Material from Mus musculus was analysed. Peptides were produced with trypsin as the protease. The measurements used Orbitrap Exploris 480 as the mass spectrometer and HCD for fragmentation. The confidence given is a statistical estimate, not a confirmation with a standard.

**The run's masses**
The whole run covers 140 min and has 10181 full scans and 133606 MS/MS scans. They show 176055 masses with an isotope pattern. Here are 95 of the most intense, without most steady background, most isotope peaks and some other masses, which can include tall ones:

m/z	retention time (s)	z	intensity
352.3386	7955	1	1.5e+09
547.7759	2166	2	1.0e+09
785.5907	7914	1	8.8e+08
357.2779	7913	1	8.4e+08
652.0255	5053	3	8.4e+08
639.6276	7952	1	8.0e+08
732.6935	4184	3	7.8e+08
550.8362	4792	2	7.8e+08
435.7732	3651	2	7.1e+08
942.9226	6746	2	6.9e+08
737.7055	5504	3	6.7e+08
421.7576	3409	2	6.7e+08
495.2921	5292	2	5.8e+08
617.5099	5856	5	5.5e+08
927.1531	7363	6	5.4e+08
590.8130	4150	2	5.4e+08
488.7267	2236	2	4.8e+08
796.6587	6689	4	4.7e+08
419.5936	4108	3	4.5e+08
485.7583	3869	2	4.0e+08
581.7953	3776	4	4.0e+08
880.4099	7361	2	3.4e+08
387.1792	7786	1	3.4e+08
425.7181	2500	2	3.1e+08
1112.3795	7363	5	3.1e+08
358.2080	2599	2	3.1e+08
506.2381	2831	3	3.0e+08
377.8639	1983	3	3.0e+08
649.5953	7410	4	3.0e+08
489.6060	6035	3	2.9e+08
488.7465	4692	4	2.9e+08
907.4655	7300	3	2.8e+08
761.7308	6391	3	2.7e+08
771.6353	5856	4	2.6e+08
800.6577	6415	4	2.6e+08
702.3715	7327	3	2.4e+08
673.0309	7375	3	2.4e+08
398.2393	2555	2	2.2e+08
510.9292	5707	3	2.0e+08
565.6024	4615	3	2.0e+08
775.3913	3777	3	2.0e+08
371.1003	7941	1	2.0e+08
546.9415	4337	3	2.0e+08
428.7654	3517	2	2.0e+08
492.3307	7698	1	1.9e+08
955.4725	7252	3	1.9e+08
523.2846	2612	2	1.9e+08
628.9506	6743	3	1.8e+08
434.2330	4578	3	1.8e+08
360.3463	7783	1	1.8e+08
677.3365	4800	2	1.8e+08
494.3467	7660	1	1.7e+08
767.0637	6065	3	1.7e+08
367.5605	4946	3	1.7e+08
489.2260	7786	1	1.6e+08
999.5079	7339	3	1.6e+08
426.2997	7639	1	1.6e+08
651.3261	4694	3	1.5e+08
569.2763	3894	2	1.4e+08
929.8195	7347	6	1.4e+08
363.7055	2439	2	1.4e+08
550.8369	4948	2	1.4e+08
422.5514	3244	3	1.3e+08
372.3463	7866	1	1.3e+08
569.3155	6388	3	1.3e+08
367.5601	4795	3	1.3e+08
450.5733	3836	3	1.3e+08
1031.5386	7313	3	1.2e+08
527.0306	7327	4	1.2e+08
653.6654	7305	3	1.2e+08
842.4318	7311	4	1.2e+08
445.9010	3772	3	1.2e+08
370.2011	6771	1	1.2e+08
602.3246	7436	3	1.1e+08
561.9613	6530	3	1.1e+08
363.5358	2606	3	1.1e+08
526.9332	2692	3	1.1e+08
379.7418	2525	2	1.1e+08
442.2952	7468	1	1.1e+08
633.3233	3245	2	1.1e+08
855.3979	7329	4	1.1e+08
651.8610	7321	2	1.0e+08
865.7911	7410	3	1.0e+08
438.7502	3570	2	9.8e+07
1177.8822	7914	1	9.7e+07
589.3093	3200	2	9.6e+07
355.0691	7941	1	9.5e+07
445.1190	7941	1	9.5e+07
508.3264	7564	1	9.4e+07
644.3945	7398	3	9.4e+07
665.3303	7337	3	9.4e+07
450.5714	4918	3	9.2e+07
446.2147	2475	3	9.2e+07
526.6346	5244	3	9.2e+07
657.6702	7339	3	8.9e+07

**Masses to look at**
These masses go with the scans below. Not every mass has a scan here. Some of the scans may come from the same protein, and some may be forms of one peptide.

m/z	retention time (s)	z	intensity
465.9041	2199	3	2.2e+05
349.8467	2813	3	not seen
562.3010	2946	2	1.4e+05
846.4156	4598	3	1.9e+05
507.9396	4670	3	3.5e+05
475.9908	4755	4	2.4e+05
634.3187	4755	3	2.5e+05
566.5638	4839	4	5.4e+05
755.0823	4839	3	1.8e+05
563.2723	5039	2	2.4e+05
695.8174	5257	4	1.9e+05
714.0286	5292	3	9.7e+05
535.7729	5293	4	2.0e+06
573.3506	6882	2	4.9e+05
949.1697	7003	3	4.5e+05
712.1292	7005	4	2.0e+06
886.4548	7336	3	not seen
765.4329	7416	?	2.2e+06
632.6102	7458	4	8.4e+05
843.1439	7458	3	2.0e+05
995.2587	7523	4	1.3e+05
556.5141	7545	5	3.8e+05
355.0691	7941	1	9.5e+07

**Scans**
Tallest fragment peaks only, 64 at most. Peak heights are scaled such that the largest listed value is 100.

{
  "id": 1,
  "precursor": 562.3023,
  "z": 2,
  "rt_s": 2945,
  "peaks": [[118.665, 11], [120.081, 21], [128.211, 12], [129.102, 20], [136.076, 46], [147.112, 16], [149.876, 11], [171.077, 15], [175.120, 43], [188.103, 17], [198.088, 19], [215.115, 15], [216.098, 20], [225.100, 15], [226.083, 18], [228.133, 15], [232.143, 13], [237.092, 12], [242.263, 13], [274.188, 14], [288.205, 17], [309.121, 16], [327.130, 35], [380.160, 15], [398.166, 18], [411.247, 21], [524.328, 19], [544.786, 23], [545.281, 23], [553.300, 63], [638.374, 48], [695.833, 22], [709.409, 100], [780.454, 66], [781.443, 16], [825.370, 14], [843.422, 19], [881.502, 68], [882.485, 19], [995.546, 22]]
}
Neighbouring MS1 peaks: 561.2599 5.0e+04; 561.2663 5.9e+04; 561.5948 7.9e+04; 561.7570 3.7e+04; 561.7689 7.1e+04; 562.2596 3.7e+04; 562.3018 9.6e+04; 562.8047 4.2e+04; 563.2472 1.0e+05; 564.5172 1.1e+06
Proposed peptide: QNTAANLHVR, very high
From: Secretory carrier-associated membrane protein 2 (Scamp2, Q9ERN0)
What each peak is: y1 (175.120), int. NT-28 (188.103), int. NT-18 (198.088), a2 (215.115), int. NT (216.098), b2-18 (225.100), b2-17 (226.083), int. NL (228.133), y2 (274.188), b3-17 (327.130), b4-17 (398.166), y3 (411.247), y4 (524.328), precursor-18^2 (553.300), y5 (638.374), y6 (709.409), y7 (780.454), y8 (881.502), y9 (995.546)

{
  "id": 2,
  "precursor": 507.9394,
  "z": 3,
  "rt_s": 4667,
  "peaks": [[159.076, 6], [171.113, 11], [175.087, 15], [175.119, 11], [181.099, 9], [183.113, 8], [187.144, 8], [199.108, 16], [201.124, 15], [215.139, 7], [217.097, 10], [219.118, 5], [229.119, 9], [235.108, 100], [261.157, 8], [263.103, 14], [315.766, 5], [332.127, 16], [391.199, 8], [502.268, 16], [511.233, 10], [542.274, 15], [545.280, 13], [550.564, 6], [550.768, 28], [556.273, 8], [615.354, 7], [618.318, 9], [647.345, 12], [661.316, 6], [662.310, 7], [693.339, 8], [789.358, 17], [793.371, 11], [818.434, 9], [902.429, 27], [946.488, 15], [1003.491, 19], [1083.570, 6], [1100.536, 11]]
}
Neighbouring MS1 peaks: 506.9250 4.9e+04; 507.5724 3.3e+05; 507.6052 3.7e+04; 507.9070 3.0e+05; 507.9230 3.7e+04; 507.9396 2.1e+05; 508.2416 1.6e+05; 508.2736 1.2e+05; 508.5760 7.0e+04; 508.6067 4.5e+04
Proposed peptide: LDPLHQSLNLSER, very high
From: Sentrin-specific protease 7 (Senp7, Q8BUH8)
What each peak is: y1 (175.119), a2 (201.124), b2 (229.119), y3 (391.199), precursor-17^3 (502.268), y9^2 (542.274), y5 (618.318), y11^2 (647.345), y7 (818.434), y8 (946.488), y9 (1083.570)

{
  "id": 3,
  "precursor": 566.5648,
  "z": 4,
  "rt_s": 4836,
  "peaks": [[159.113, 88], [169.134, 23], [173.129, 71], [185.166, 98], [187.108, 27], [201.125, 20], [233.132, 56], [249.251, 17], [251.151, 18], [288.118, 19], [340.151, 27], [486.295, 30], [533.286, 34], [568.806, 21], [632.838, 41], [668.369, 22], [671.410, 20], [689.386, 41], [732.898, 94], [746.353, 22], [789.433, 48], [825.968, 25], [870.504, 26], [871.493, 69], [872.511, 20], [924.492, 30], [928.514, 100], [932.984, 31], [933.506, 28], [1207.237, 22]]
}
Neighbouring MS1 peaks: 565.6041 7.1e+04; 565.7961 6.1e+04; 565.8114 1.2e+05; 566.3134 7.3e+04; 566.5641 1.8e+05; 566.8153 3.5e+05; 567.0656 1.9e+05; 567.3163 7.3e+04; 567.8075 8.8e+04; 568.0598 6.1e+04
Proposed peptide: VLSVDTALSIQAHPNKELAEK, high
From: Mannose-6-phosphate isomerase (Mpi, Q924M7)
What each peak is: int. SV-28 (159.113), int. LS-28 (173.129), a2 (185.166), int. SV (187.108), int. LS (201.125), int. DTA (288.118), y9^2 (533.286), y10^2 (568.806), y11^2 (632.838), b13^2 (668.369), y12^2 (689.386), y13^2 (732.898), y14^2 (789.433), y17-17^2 (924.492), y8 (928.514), y17^2 (932.984)

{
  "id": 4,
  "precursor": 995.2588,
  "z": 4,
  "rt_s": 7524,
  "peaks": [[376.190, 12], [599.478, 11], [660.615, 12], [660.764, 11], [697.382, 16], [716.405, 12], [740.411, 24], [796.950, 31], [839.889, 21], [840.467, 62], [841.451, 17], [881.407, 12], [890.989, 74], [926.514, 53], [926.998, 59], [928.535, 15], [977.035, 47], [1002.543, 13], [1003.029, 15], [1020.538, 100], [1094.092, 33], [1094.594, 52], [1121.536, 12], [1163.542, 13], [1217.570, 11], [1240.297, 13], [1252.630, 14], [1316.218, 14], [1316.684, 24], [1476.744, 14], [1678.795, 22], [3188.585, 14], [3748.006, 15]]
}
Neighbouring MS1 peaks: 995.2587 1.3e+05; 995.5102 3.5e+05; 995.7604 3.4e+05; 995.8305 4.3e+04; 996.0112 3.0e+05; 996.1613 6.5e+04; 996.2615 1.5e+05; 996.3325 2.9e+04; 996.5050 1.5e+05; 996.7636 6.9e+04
Proposed peptide: LFDQFFGEHLLESDLFSTATSLSPFYLRPPSFLR, high
From: Alpha-crystallin B chain (Cryab, P23927)
What each peak is: b3 (376.190), y6 (716.405), y12^2 (740.411), y13^2 (796.950), b14^2 (839.889), y14^2 (840.467), y15^2 (890.989), y16^2 (926.514), y17^2 (977.035), y18^2 (1020.538), y19^2 (1094.092), y19^2 M+1 (1094.594), b10-17 (1217.570), b12 (1476.744), b14 (1678.795)

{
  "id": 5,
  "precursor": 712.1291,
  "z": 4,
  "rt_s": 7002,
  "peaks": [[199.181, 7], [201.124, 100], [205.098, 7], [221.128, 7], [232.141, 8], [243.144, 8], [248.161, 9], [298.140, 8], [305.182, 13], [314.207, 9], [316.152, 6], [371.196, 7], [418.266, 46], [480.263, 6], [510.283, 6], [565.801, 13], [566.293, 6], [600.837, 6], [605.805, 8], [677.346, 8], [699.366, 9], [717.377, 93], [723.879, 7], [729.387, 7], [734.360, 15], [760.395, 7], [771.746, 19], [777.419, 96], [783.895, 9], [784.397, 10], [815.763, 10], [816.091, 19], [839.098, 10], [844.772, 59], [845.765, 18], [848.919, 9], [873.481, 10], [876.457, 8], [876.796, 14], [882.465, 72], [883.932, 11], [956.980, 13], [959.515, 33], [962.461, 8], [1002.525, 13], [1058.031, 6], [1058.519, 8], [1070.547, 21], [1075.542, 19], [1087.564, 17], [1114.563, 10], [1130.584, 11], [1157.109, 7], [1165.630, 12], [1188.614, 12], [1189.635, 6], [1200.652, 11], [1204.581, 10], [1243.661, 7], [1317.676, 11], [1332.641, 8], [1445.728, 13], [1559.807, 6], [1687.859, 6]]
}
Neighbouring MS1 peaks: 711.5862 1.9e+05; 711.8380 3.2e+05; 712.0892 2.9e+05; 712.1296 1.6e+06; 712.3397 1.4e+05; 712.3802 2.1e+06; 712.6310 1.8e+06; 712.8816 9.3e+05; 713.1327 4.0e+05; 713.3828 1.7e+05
Proposed peptide: SLLSDPTYRELIEQLQNKPSDLGTK, very high
From: Stress-induced-phosphoprotein 1 (Stip1, Q60864)
What each peak is: b2 (201.124), int. NK (243.144), y2 (248.161), int. LSD-18 (298.140), y3 (305.182), b3 (314.207), int. LSD (316.152), int. IEQ (371.196), y4 (418.266), y9^2 (480.263), y11^2 (600.837), y7-18 (699.366), y7 (717.377), y13^2 (729.387), int. PTYREL (760.395), b20^3 (771.746), y20^3 (777.419), y21^3 (815.763), y21^3 M+1 (816.091), y22^3 (844.772), y23^3 (882.465), y9 (959.515), y10-17 (1070.547), y10 (1087.564), b20^2 (1157.109), y20^2 (1165.630), y11 (1200.652)

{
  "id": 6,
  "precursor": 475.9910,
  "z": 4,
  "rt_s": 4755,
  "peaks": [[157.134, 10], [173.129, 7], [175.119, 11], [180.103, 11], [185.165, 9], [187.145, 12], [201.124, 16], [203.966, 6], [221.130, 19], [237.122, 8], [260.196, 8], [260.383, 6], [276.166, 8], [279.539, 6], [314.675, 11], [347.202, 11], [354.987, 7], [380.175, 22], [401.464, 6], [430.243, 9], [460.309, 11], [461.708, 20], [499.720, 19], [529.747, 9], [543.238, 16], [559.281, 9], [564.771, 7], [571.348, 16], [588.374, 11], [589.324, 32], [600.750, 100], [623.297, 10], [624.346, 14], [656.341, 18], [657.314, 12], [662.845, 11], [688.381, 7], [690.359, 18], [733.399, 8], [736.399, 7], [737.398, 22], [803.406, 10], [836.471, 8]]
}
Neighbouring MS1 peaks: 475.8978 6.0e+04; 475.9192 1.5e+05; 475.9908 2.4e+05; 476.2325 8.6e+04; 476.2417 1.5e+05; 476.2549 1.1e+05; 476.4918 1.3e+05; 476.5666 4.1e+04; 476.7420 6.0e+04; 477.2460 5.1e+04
Proposed peptide: SDRREDYYDIQLSIK, very high
From: Ubiquitin carboxyl-terminal hydrolase 7 (Usp7, Q6A4J8)
What each peak is: y2 (260.196), b6^2 (380.175), y4 (460.309), b7^2 (461.708), b8^2 (543.238), y5-17 (571.348), y5 (588.374), b9^2 (600.750)

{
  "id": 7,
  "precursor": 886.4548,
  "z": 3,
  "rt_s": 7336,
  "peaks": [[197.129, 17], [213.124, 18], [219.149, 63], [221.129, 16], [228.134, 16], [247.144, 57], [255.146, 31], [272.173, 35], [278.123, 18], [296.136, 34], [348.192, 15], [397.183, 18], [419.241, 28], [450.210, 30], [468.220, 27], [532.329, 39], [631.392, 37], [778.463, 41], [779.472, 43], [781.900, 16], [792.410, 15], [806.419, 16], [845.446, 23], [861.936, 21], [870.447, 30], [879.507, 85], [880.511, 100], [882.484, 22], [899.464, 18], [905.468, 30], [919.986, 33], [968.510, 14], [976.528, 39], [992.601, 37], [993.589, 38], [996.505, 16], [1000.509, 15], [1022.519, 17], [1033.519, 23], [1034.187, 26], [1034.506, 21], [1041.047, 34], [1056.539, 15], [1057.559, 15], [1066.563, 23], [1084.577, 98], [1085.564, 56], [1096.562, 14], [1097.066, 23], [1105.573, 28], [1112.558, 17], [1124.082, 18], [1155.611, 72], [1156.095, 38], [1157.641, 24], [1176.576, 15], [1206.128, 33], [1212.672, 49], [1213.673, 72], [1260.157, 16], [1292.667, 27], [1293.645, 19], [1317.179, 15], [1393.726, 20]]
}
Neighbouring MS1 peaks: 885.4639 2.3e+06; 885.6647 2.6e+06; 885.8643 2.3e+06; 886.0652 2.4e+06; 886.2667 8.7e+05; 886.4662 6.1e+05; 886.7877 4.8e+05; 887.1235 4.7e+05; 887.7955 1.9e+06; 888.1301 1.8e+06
Proposed peptide: VFTTQELVQAFTHAPAALEADRGGK, high
From: Activator of 90 kDa heat shock protein ATPase homolog 1 (Ahsa1, Q8BK64)
What each peak is: a2 (219.149), b2 (247.144), b3 (348.192), y16^2 (806.419), y8 (845.446), y17-17^2 (861.936), y17^2 (870.447), y9-17 (899.464), y18^2 (919.986), y19^2 (976.528), y20^2 (1041.047), y11-18 (1066.563), y11 (1084.577), y21-17^2 (1096.562), y21-17^2 M+1 (1097.066), b21-17^2 (1112.558), y12 (1155.611), y23^2 (1206.128), y13 (1292.667), y14 (1393.726)

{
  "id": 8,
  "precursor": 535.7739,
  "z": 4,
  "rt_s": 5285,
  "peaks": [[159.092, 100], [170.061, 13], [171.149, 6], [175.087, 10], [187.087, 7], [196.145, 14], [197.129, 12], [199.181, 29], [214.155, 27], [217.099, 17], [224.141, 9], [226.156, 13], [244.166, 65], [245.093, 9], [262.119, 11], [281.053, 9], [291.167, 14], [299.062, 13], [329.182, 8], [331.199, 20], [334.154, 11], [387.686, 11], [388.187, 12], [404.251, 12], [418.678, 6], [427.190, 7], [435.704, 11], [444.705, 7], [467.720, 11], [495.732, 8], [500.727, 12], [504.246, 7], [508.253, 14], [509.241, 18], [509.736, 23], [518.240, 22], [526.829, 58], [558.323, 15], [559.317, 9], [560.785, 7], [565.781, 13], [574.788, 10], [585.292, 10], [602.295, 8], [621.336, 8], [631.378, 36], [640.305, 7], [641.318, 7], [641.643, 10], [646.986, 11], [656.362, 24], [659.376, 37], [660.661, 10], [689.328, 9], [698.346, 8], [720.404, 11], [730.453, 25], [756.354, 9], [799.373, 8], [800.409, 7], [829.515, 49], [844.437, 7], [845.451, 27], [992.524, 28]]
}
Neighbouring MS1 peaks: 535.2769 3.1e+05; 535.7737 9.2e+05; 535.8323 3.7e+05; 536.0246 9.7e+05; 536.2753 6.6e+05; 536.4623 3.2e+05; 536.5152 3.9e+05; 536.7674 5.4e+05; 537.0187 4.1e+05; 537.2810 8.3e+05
Proposed peptide: FNGGGHINHTIFWTNLSPK, very high
From: Superoxide dismutase [Mn], mitochondrial (Sod2, P09671)
What each peak is: imm(W) (159.092), y2-18 (226.156), y2 (244.166), b2-17 (245.093), b2 (262.119), int. TNL (329.182), y3 (331.199), b9^2 (467.720), b10-18^2 (509.241), b10-17^2 (509.736), b10^2 (518.240), y5 (558.323), b11-18^2 (565.781), b11^2 (574.788), y6 (659.376), y7 (845.451), y8 (992.524)
Probably mixed in: QIVVNLLGSK [z=2] - y3 (291.167), y4 (404.251), y6 (631.378), y7 (730.453), y8 (829.515)

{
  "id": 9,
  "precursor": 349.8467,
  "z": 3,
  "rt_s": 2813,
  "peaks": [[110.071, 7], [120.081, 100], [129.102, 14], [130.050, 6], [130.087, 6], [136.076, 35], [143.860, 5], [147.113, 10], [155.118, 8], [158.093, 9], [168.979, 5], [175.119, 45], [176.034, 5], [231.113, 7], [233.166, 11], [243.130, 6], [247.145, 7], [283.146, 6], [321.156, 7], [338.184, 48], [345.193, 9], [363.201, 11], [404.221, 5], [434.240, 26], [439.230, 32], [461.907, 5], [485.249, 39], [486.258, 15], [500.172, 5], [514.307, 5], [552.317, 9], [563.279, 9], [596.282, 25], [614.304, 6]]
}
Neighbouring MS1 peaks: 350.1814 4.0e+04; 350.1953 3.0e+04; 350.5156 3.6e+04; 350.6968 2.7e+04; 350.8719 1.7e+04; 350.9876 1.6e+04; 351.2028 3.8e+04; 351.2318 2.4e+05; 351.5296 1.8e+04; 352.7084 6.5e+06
Proposed peptide: KAYAEFYR, very high
From: Cytochrome c oxidase subunit 6C (Cox6c, Q9CPQ1)
What each peak is: imm(F) (120.081), imm(Y) (136.076), y1-17 (158.093), y1 (175.119), y3^2 (243.130), y2-17 (321.156), y2 (338.184), b3-18 (345.193), b3 (363.201), b4 (434.240), y3 (485.249), b5 (563.279), y4-18 (596.282), y4 (614.304)

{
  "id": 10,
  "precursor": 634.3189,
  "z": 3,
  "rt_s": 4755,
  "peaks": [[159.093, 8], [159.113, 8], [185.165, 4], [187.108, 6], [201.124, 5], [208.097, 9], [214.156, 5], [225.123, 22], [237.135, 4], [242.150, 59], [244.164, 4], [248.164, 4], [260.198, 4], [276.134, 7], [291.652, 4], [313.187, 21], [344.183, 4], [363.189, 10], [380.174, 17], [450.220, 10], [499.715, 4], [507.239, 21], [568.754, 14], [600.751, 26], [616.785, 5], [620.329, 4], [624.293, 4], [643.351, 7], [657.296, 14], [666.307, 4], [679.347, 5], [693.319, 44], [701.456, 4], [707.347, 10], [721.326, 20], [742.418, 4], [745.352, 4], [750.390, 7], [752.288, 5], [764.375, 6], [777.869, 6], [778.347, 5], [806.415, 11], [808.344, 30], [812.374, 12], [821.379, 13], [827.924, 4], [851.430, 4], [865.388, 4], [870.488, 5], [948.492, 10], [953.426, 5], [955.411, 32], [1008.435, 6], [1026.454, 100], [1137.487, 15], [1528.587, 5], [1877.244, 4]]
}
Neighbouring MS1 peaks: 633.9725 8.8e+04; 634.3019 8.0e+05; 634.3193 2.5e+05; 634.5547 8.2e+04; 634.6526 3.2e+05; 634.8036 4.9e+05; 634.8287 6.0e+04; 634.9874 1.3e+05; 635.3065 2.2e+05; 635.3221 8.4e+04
The same neutral mass as scan 6, at another charge and at about the same time. The peaks in common include scan 6's b6^2, b9^2 and y2.
Proposed peptide: SDRREDYYDIQLSIK, high
From: Ubiquitin carboxyl-terminal hydrolase 7 (Usp7, Q6A4J8)
What each peak is: y2 (260.198), b6^2 (380.174), b9^2 (600.751), y10-18^2 (620.329), b10^2 (657.296), y6 (701.456), b11^2 (721.326), b12^2 (777.869), b13-18^2 (812.374), b13^2 (821.379)
Probably mixed in: LQAFDWGSSEK [z=2] - b2 (242.150), b3 (313.187), y3 (363.189), y4 (450.220), y5 (507.239), y6 (693.319), y9 (1026.454)

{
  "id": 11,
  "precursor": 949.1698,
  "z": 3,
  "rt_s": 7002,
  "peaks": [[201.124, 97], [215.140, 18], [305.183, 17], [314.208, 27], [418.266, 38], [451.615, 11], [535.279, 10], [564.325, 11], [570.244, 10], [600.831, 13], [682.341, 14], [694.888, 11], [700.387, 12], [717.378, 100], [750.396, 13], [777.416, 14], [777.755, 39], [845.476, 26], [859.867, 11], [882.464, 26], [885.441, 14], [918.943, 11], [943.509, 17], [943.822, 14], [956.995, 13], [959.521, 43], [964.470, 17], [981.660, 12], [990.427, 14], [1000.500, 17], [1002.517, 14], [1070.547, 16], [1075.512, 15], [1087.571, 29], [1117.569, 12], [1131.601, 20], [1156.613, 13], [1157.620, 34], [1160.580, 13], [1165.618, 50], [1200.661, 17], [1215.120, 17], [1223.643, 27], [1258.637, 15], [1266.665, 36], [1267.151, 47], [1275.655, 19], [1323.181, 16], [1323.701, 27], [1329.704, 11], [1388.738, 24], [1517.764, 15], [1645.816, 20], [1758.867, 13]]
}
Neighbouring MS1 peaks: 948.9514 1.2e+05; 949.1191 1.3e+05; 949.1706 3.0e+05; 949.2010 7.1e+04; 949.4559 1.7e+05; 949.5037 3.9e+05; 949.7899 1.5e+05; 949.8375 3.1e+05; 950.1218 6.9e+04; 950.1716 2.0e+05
The same neutral mass as scan 5, at another charge and at about the same time. The peaks in common include scan 5's y4, y7, y9, y10, y11, y11^2, y20^2 and y23^3.
Proposed peptide: SLLSDPTYRELIEQLQNKPSDLGTK, very high
From: Stress-induced-phosphoprotein 1 (Stip1, Q60864)
What each peak is: b2 (201.124), y3 (305.183), b3 (314.208), y4 (418.266), y10-18^2 (535.279), y11^2 (600.831), b12^2 (694.888), y7 (717.378), b13-18^2 (750.396), y14-17^2 (777.416), y8 (845.476), y23^3 (882.464), precursor-17^3 (943.509), y9 (959.521), y10-17 (1070.547), y10 (1087.571), y20-18^2 (1156.613), y20^2 (1165.618), y11 (1200.661), b11-17 (1258.637), y22^2 (1266.665), b11 (1275.655), y23^2 (1323.181), b12 (1388.738), b13 (1517.764), b14 (1645.816)

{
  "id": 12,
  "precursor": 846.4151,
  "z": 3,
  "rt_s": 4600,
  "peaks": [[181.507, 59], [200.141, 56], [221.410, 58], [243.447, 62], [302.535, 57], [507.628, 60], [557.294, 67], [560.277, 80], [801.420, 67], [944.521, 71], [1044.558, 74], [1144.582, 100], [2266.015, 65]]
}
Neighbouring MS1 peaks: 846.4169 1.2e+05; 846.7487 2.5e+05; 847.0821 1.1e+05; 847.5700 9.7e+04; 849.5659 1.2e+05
Proposed peptide: AKELDPTNM[Oxidation]TYITNQAAVHFEK, low
From: Stress-induced-phosphoprotein 1 (Stip1, Q60864), if the peptide is right
What each peak is: b2 (200.141), b5 (557.294), y4 (560.277), y7 (801.420), y10 (1144.582)

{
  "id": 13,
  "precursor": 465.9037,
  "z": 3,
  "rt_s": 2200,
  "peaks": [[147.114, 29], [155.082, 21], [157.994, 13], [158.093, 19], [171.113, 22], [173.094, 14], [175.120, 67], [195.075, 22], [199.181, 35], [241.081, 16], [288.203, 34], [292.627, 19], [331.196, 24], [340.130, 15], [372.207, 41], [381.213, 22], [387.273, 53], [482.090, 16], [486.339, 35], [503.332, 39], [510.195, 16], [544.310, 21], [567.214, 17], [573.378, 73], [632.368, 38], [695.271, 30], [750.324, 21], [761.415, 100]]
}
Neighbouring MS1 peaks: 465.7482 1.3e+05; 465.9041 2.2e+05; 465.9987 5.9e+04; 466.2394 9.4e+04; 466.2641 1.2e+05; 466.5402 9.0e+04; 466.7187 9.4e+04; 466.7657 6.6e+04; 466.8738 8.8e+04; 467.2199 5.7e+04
Proposed peptide: AQHDDQQSVVLR, very high
From: Arf-GAP with Rho-GAP domain, ANK repeat and PH domain-containing protein 3 (Arap3, Q8R5G7)
What each peak is: y1-17 (158.093), y1 (175.120), y2 (288.203), y3 (387.273), y4 (486.339), b5 (567.214), y5 (573.378), b6 (695.271)

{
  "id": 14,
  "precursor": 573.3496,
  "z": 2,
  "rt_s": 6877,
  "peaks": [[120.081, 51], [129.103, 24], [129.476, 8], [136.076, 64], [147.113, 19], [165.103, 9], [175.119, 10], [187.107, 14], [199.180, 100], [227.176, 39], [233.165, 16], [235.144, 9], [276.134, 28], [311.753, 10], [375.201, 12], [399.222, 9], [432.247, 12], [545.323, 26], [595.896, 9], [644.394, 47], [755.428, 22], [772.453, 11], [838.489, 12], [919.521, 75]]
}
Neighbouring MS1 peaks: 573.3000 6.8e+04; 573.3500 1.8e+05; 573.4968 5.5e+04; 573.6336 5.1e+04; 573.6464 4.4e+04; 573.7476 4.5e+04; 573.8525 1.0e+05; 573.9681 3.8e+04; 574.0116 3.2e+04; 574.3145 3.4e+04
Proposed peptide: LIFQVLDAVK, very high
From: Calcium/calmodulin-dependent protein kinase type 1 (Camk1, Q91YS8)
What each peak is: imm(F) (120.081), y1-18 (129.103), y1 (147.113), a2 (199.180), b2 (227.176), int. FQ (276.134), int. FQV (375.201), int. VLDA (399.222), y4 (432.247), y5 (545.323), y6 (644.394), y7-17 (755.428), y7 (772.453), y8 (919.521)

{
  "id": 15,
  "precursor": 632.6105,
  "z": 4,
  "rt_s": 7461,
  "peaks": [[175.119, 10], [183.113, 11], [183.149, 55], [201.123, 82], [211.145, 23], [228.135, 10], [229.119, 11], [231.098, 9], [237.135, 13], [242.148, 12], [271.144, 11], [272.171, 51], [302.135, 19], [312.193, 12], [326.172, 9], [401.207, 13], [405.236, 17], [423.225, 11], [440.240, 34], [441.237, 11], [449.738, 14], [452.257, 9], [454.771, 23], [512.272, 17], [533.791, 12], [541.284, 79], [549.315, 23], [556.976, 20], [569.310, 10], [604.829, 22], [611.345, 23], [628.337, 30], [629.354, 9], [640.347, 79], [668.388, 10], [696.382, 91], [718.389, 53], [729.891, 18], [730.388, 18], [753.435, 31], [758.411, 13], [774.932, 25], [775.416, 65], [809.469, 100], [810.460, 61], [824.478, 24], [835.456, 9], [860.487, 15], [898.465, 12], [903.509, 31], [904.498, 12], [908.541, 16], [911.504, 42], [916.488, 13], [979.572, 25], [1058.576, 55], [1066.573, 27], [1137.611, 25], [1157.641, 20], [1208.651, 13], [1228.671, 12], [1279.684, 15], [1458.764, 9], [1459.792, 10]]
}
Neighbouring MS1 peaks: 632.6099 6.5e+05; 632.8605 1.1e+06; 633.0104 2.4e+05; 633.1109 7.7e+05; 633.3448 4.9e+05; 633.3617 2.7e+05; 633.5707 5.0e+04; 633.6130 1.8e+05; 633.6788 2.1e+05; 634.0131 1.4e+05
Proposed peptide: VHIAGAFIVALGVAAAYKFGVAEPR, very high
From: Cytochrome c oxidase subunit 6C (Cox6c, Q9CPQ1)
What each peak is: y1 (175.119), int. GVA (228.135), b2 (237.135), y2 (272.171), y3 (401.207), b8^2 (405.236), y8^2 (452.257), b9^2 (454.771), y9^2 (533.791), b6 (549.315), y10^2 (569.310), y11^2 (604.829), y18^3 (611.345), y6 (628.337), y12^2 (640.347), a7 (668.388), b7 (696.382), y14^2 (718.389), y15^2 (774.932), y7 (775.416), b8 (809.469), y16^2 (810.460), y8 (903.509), b9 (908.541), b10 (979.572), y9 (1066.573), y10 (1137.611), y11 (1208.651), y12 (1279.684)
Probably mixed in: DLPITEAVFSALVTGHAR [z=3] - b2 (229.119), b3 (326.172), y4 (440.240), y5 (541.284), y7 (753.435), y8 (824.478), y9 (911.504), y10 (1058.576), y11 (1157.641)

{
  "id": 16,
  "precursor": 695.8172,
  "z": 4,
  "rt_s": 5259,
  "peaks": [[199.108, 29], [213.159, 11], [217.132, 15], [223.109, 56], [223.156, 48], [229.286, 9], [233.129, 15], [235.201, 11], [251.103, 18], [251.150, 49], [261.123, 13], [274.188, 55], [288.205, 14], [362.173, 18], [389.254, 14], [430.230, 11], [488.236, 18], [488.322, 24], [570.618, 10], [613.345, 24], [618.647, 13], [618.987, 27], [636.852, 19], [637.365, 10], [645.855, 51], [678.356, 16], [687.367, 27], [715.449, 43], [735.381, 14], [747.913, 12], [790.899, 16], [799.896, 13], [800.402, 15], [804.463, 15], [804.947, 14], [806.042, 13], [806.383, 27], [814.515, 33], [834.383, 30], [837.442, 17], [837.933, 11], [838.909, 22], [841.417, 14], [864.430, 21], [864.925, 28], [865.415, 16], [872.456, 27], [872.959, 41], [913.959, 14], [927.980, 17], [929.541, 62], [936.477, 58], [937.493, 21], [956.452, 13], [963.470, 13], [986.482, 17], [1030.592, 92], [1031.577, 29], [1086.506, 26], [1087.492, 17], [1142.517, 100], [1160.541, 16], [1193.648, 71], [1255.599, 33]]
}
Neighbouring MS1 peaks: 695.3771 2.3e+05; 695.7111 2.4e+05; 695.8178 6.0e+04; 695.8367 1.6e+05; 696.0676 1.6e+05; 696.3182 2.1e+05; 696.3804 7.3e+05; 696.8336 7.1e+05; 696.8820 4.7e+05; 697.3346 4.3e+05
Proposed peptide: SYNPFDDDVEEEDTRPAPWKDVR, high
From: Synaptosomal-associated protein 29 (Snap29, Q9ERB0)
What each peak is: a2 (223.109), b2 (251.103), y2 (274.188), y10^2 (613.345), y12^2 (735.381), y13-18^2 (790.899), y13^2 (799.896), y13^2 M+1 (800.402), y20^3 (806.042), y20^3 M+1 (806.383), y14^2 (864.430), y14^2 M+1 (864.925), y15^2 (913.959), y18^2 (1086.506)
Probably mixed in: TPYTDVNIVTIR [z=2] - b2 (199.108), y2 (288.205), b3 (362.173), y3 (389.254), y4 (488.322), y6 (715.449), y7 (814.515), y8 (929.541), y9 (1030.592), y10 (1193.648)

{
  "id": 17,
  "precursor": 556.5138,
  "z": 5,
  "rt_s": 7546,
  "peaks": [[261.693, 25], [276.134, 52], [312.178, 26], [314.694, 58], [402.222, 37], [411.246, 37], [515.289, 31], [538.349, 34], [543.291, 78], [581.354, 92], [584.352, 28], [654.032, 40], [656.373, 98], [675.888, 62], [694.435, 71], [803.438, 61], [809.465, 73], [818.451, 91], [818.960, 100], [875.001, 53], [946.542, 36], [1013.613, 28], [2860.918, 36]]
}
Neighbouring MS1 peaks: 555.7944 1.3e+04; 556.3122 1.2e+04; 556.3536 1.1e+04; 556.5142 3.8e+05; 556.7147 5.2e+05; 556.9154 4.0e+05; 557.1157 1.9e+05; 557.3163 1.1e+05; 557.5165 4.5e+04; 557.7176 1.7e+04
Proposed peptide: DASRLIFQVLDAVKYLHDLGIVHR, high
From: Calcium/calmodulin-dependent protein kinase type 1 (Camk1, Q91YS8)
What each peak is: int. FQ (276.134), y2 (312.178), b7^2 (402.222), y3 (411.246), b5 (543.291), y5 (581.354), b6 (656.373), y11^2 (675.888), y6 (694.435), b7 (803.438), y7 (809.465), y14^2 (818.451), y15^2 (875.001)

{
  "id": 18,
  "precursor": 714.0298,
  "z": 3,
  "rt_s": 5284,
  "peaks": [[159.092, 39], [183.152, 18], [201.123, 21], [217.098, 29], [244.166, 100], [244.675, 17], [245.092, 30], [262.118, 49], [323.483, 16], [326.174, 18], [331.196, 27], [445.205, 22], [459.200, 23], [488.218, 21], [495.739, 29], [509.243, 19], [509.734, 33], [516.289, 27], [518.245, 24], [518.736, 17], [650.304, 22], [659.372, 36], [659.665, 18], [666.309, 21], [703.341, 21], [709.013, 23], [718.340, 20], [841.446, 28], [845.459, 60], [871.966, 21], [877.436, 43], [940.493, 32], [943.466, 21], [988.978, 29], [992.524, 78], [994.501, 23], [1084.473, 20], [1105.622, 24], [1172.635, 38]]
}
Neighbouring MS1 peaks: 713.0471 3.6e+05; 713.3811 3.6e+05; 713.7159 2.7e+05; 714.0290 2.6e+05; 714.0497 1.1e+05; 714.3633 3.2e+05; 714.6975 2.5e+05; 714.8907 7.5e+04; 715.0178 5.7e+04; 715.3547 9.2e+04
Same neutral mass as scan 8, at another charge and at about the same time. The peaks in common include that scan's b2, b10^2, y2, y3, y6, y7 and y8.
Proposed peptide: FNGGGHINHTIFWTNLSPK, high
From: Superoxide dismutase [Mn], mitochondrial (Sod2, P09671)
What each peak is: imm(W) (159.092), int. LS (201.123), y2 (244.166), b2-17 (245.092), b2 (262.118), y3 (331.196), b9-17^2 (459.200), b10-18^2 (509.243), b10-17^2 (509.734), b10^2 (518.245), y6 (659.372), b7-17 (666.309), y7 (845.459), b18-17^2 (988.978), y8 (992.524), y9 (1105.622)

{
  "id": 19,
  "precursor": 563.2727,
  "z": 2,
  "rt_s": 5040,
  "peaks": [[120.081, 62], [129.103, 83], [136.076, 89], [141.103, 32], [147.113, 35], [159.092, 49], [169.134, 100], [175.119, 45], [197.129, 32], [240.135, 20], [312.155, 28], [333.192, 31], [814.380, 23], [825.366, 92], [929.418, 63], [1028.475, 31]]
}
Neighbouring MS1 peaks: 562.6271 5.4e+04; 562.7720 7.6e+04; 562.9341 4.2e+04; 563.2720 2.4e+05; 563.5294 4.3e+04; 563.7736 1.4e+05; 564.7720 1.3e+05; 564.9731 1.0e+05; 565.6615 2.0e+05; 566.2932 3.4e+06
Proposed peptide: PVDFNGYWK, very high
From: Retinol-binding protein 1 (Rbp1, Q00915)
What each peak is: imm(F) (120.081), y1-18 (129.103), imm(Y) (136.076), y1 (147.113), imm(W) (159.092), a2 (169.134), b2 (197.129), b3 (312.155), y2 (333.192), y6 (814.380), y7 (929.418), y8 (1028.475)

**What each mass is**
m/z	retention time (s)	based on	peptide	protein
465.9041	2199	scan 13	AQHDDQQSVVLR	Arap3
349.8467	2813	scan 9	KAYAEFYR	Cox6c
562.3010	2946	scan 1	QNTAANLHVR	Scamp2
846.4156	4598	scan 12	AKELDPTNM[Oxidation]TYITNQAAVHFEK (uncertain)	Stip1, if the peptide is right
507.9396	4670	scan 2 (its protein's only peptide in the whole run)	LDPLHQSLNLSER	Senp7 (rests on one peptide)
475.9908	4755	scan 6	SDRREDYYDIQLSIK	Usp7
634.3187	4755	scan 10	SDRREDYYDIQLSIK	Usp7
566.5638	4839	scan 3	VLSVDTALSIQAHPNKELAEK	Mpi
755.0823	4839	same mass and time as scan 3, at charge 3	VLSVDTALSIQAHPNKELAEK	Mpi
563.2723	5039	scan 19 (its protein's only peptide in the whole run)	PVDFNGYWK	Rbp1 (rests on one peptide)
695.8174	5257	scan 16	SYNPFDDDVEEEDTRPAPWKDVR	Snap29
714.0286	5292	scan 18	FNGGGHINHTIFWTNLSPK	Sod2
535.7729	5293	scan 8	FNGGGHINHTIFWTNLSPK	Sod2
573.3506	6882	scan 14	LIFQVLDAVK	Camk1
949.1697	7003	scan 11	SLLSDPTYRELIEQLQNKPSDLGTK	Stip1
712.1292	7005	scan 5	SLLSDPTYRELIEQLQNKPSDLGTK	Stip1
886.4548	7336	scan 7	VFTTQELVQAFTHAPAALEADRGGK	Ahsa1
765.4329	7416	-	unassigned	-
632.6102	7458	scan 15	VHIAGAFIVALGVAAAYKFGVAEPR	Cox6c
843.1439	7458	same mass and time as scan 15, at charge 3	VHIAGAFIVALGVAAAYKFGVAEPR	Cox6c
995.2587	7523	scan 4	LFDQFFGEHLLESDLFSTATSLSPFYLRPPSFLR	Cryab
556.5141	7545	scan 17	DASRLIFQVLDAVKYLHDLGIVHR	Camk1
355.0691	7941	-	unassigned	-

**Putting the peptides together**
- Scans 9 and 15: 2 peptides of Cytochrome c oxidase subunit 6C (Cox6c, Q9CPQ1). These scans cover residues 22-46 and 48-55 of its 76 residues.
- Scans 14 and 17: 2 peptides of Calcium/calmodulin-dependent protein kinase type 1 (Camk1, Q91YS8). These scans cover residues 117-140 of its 374 residues.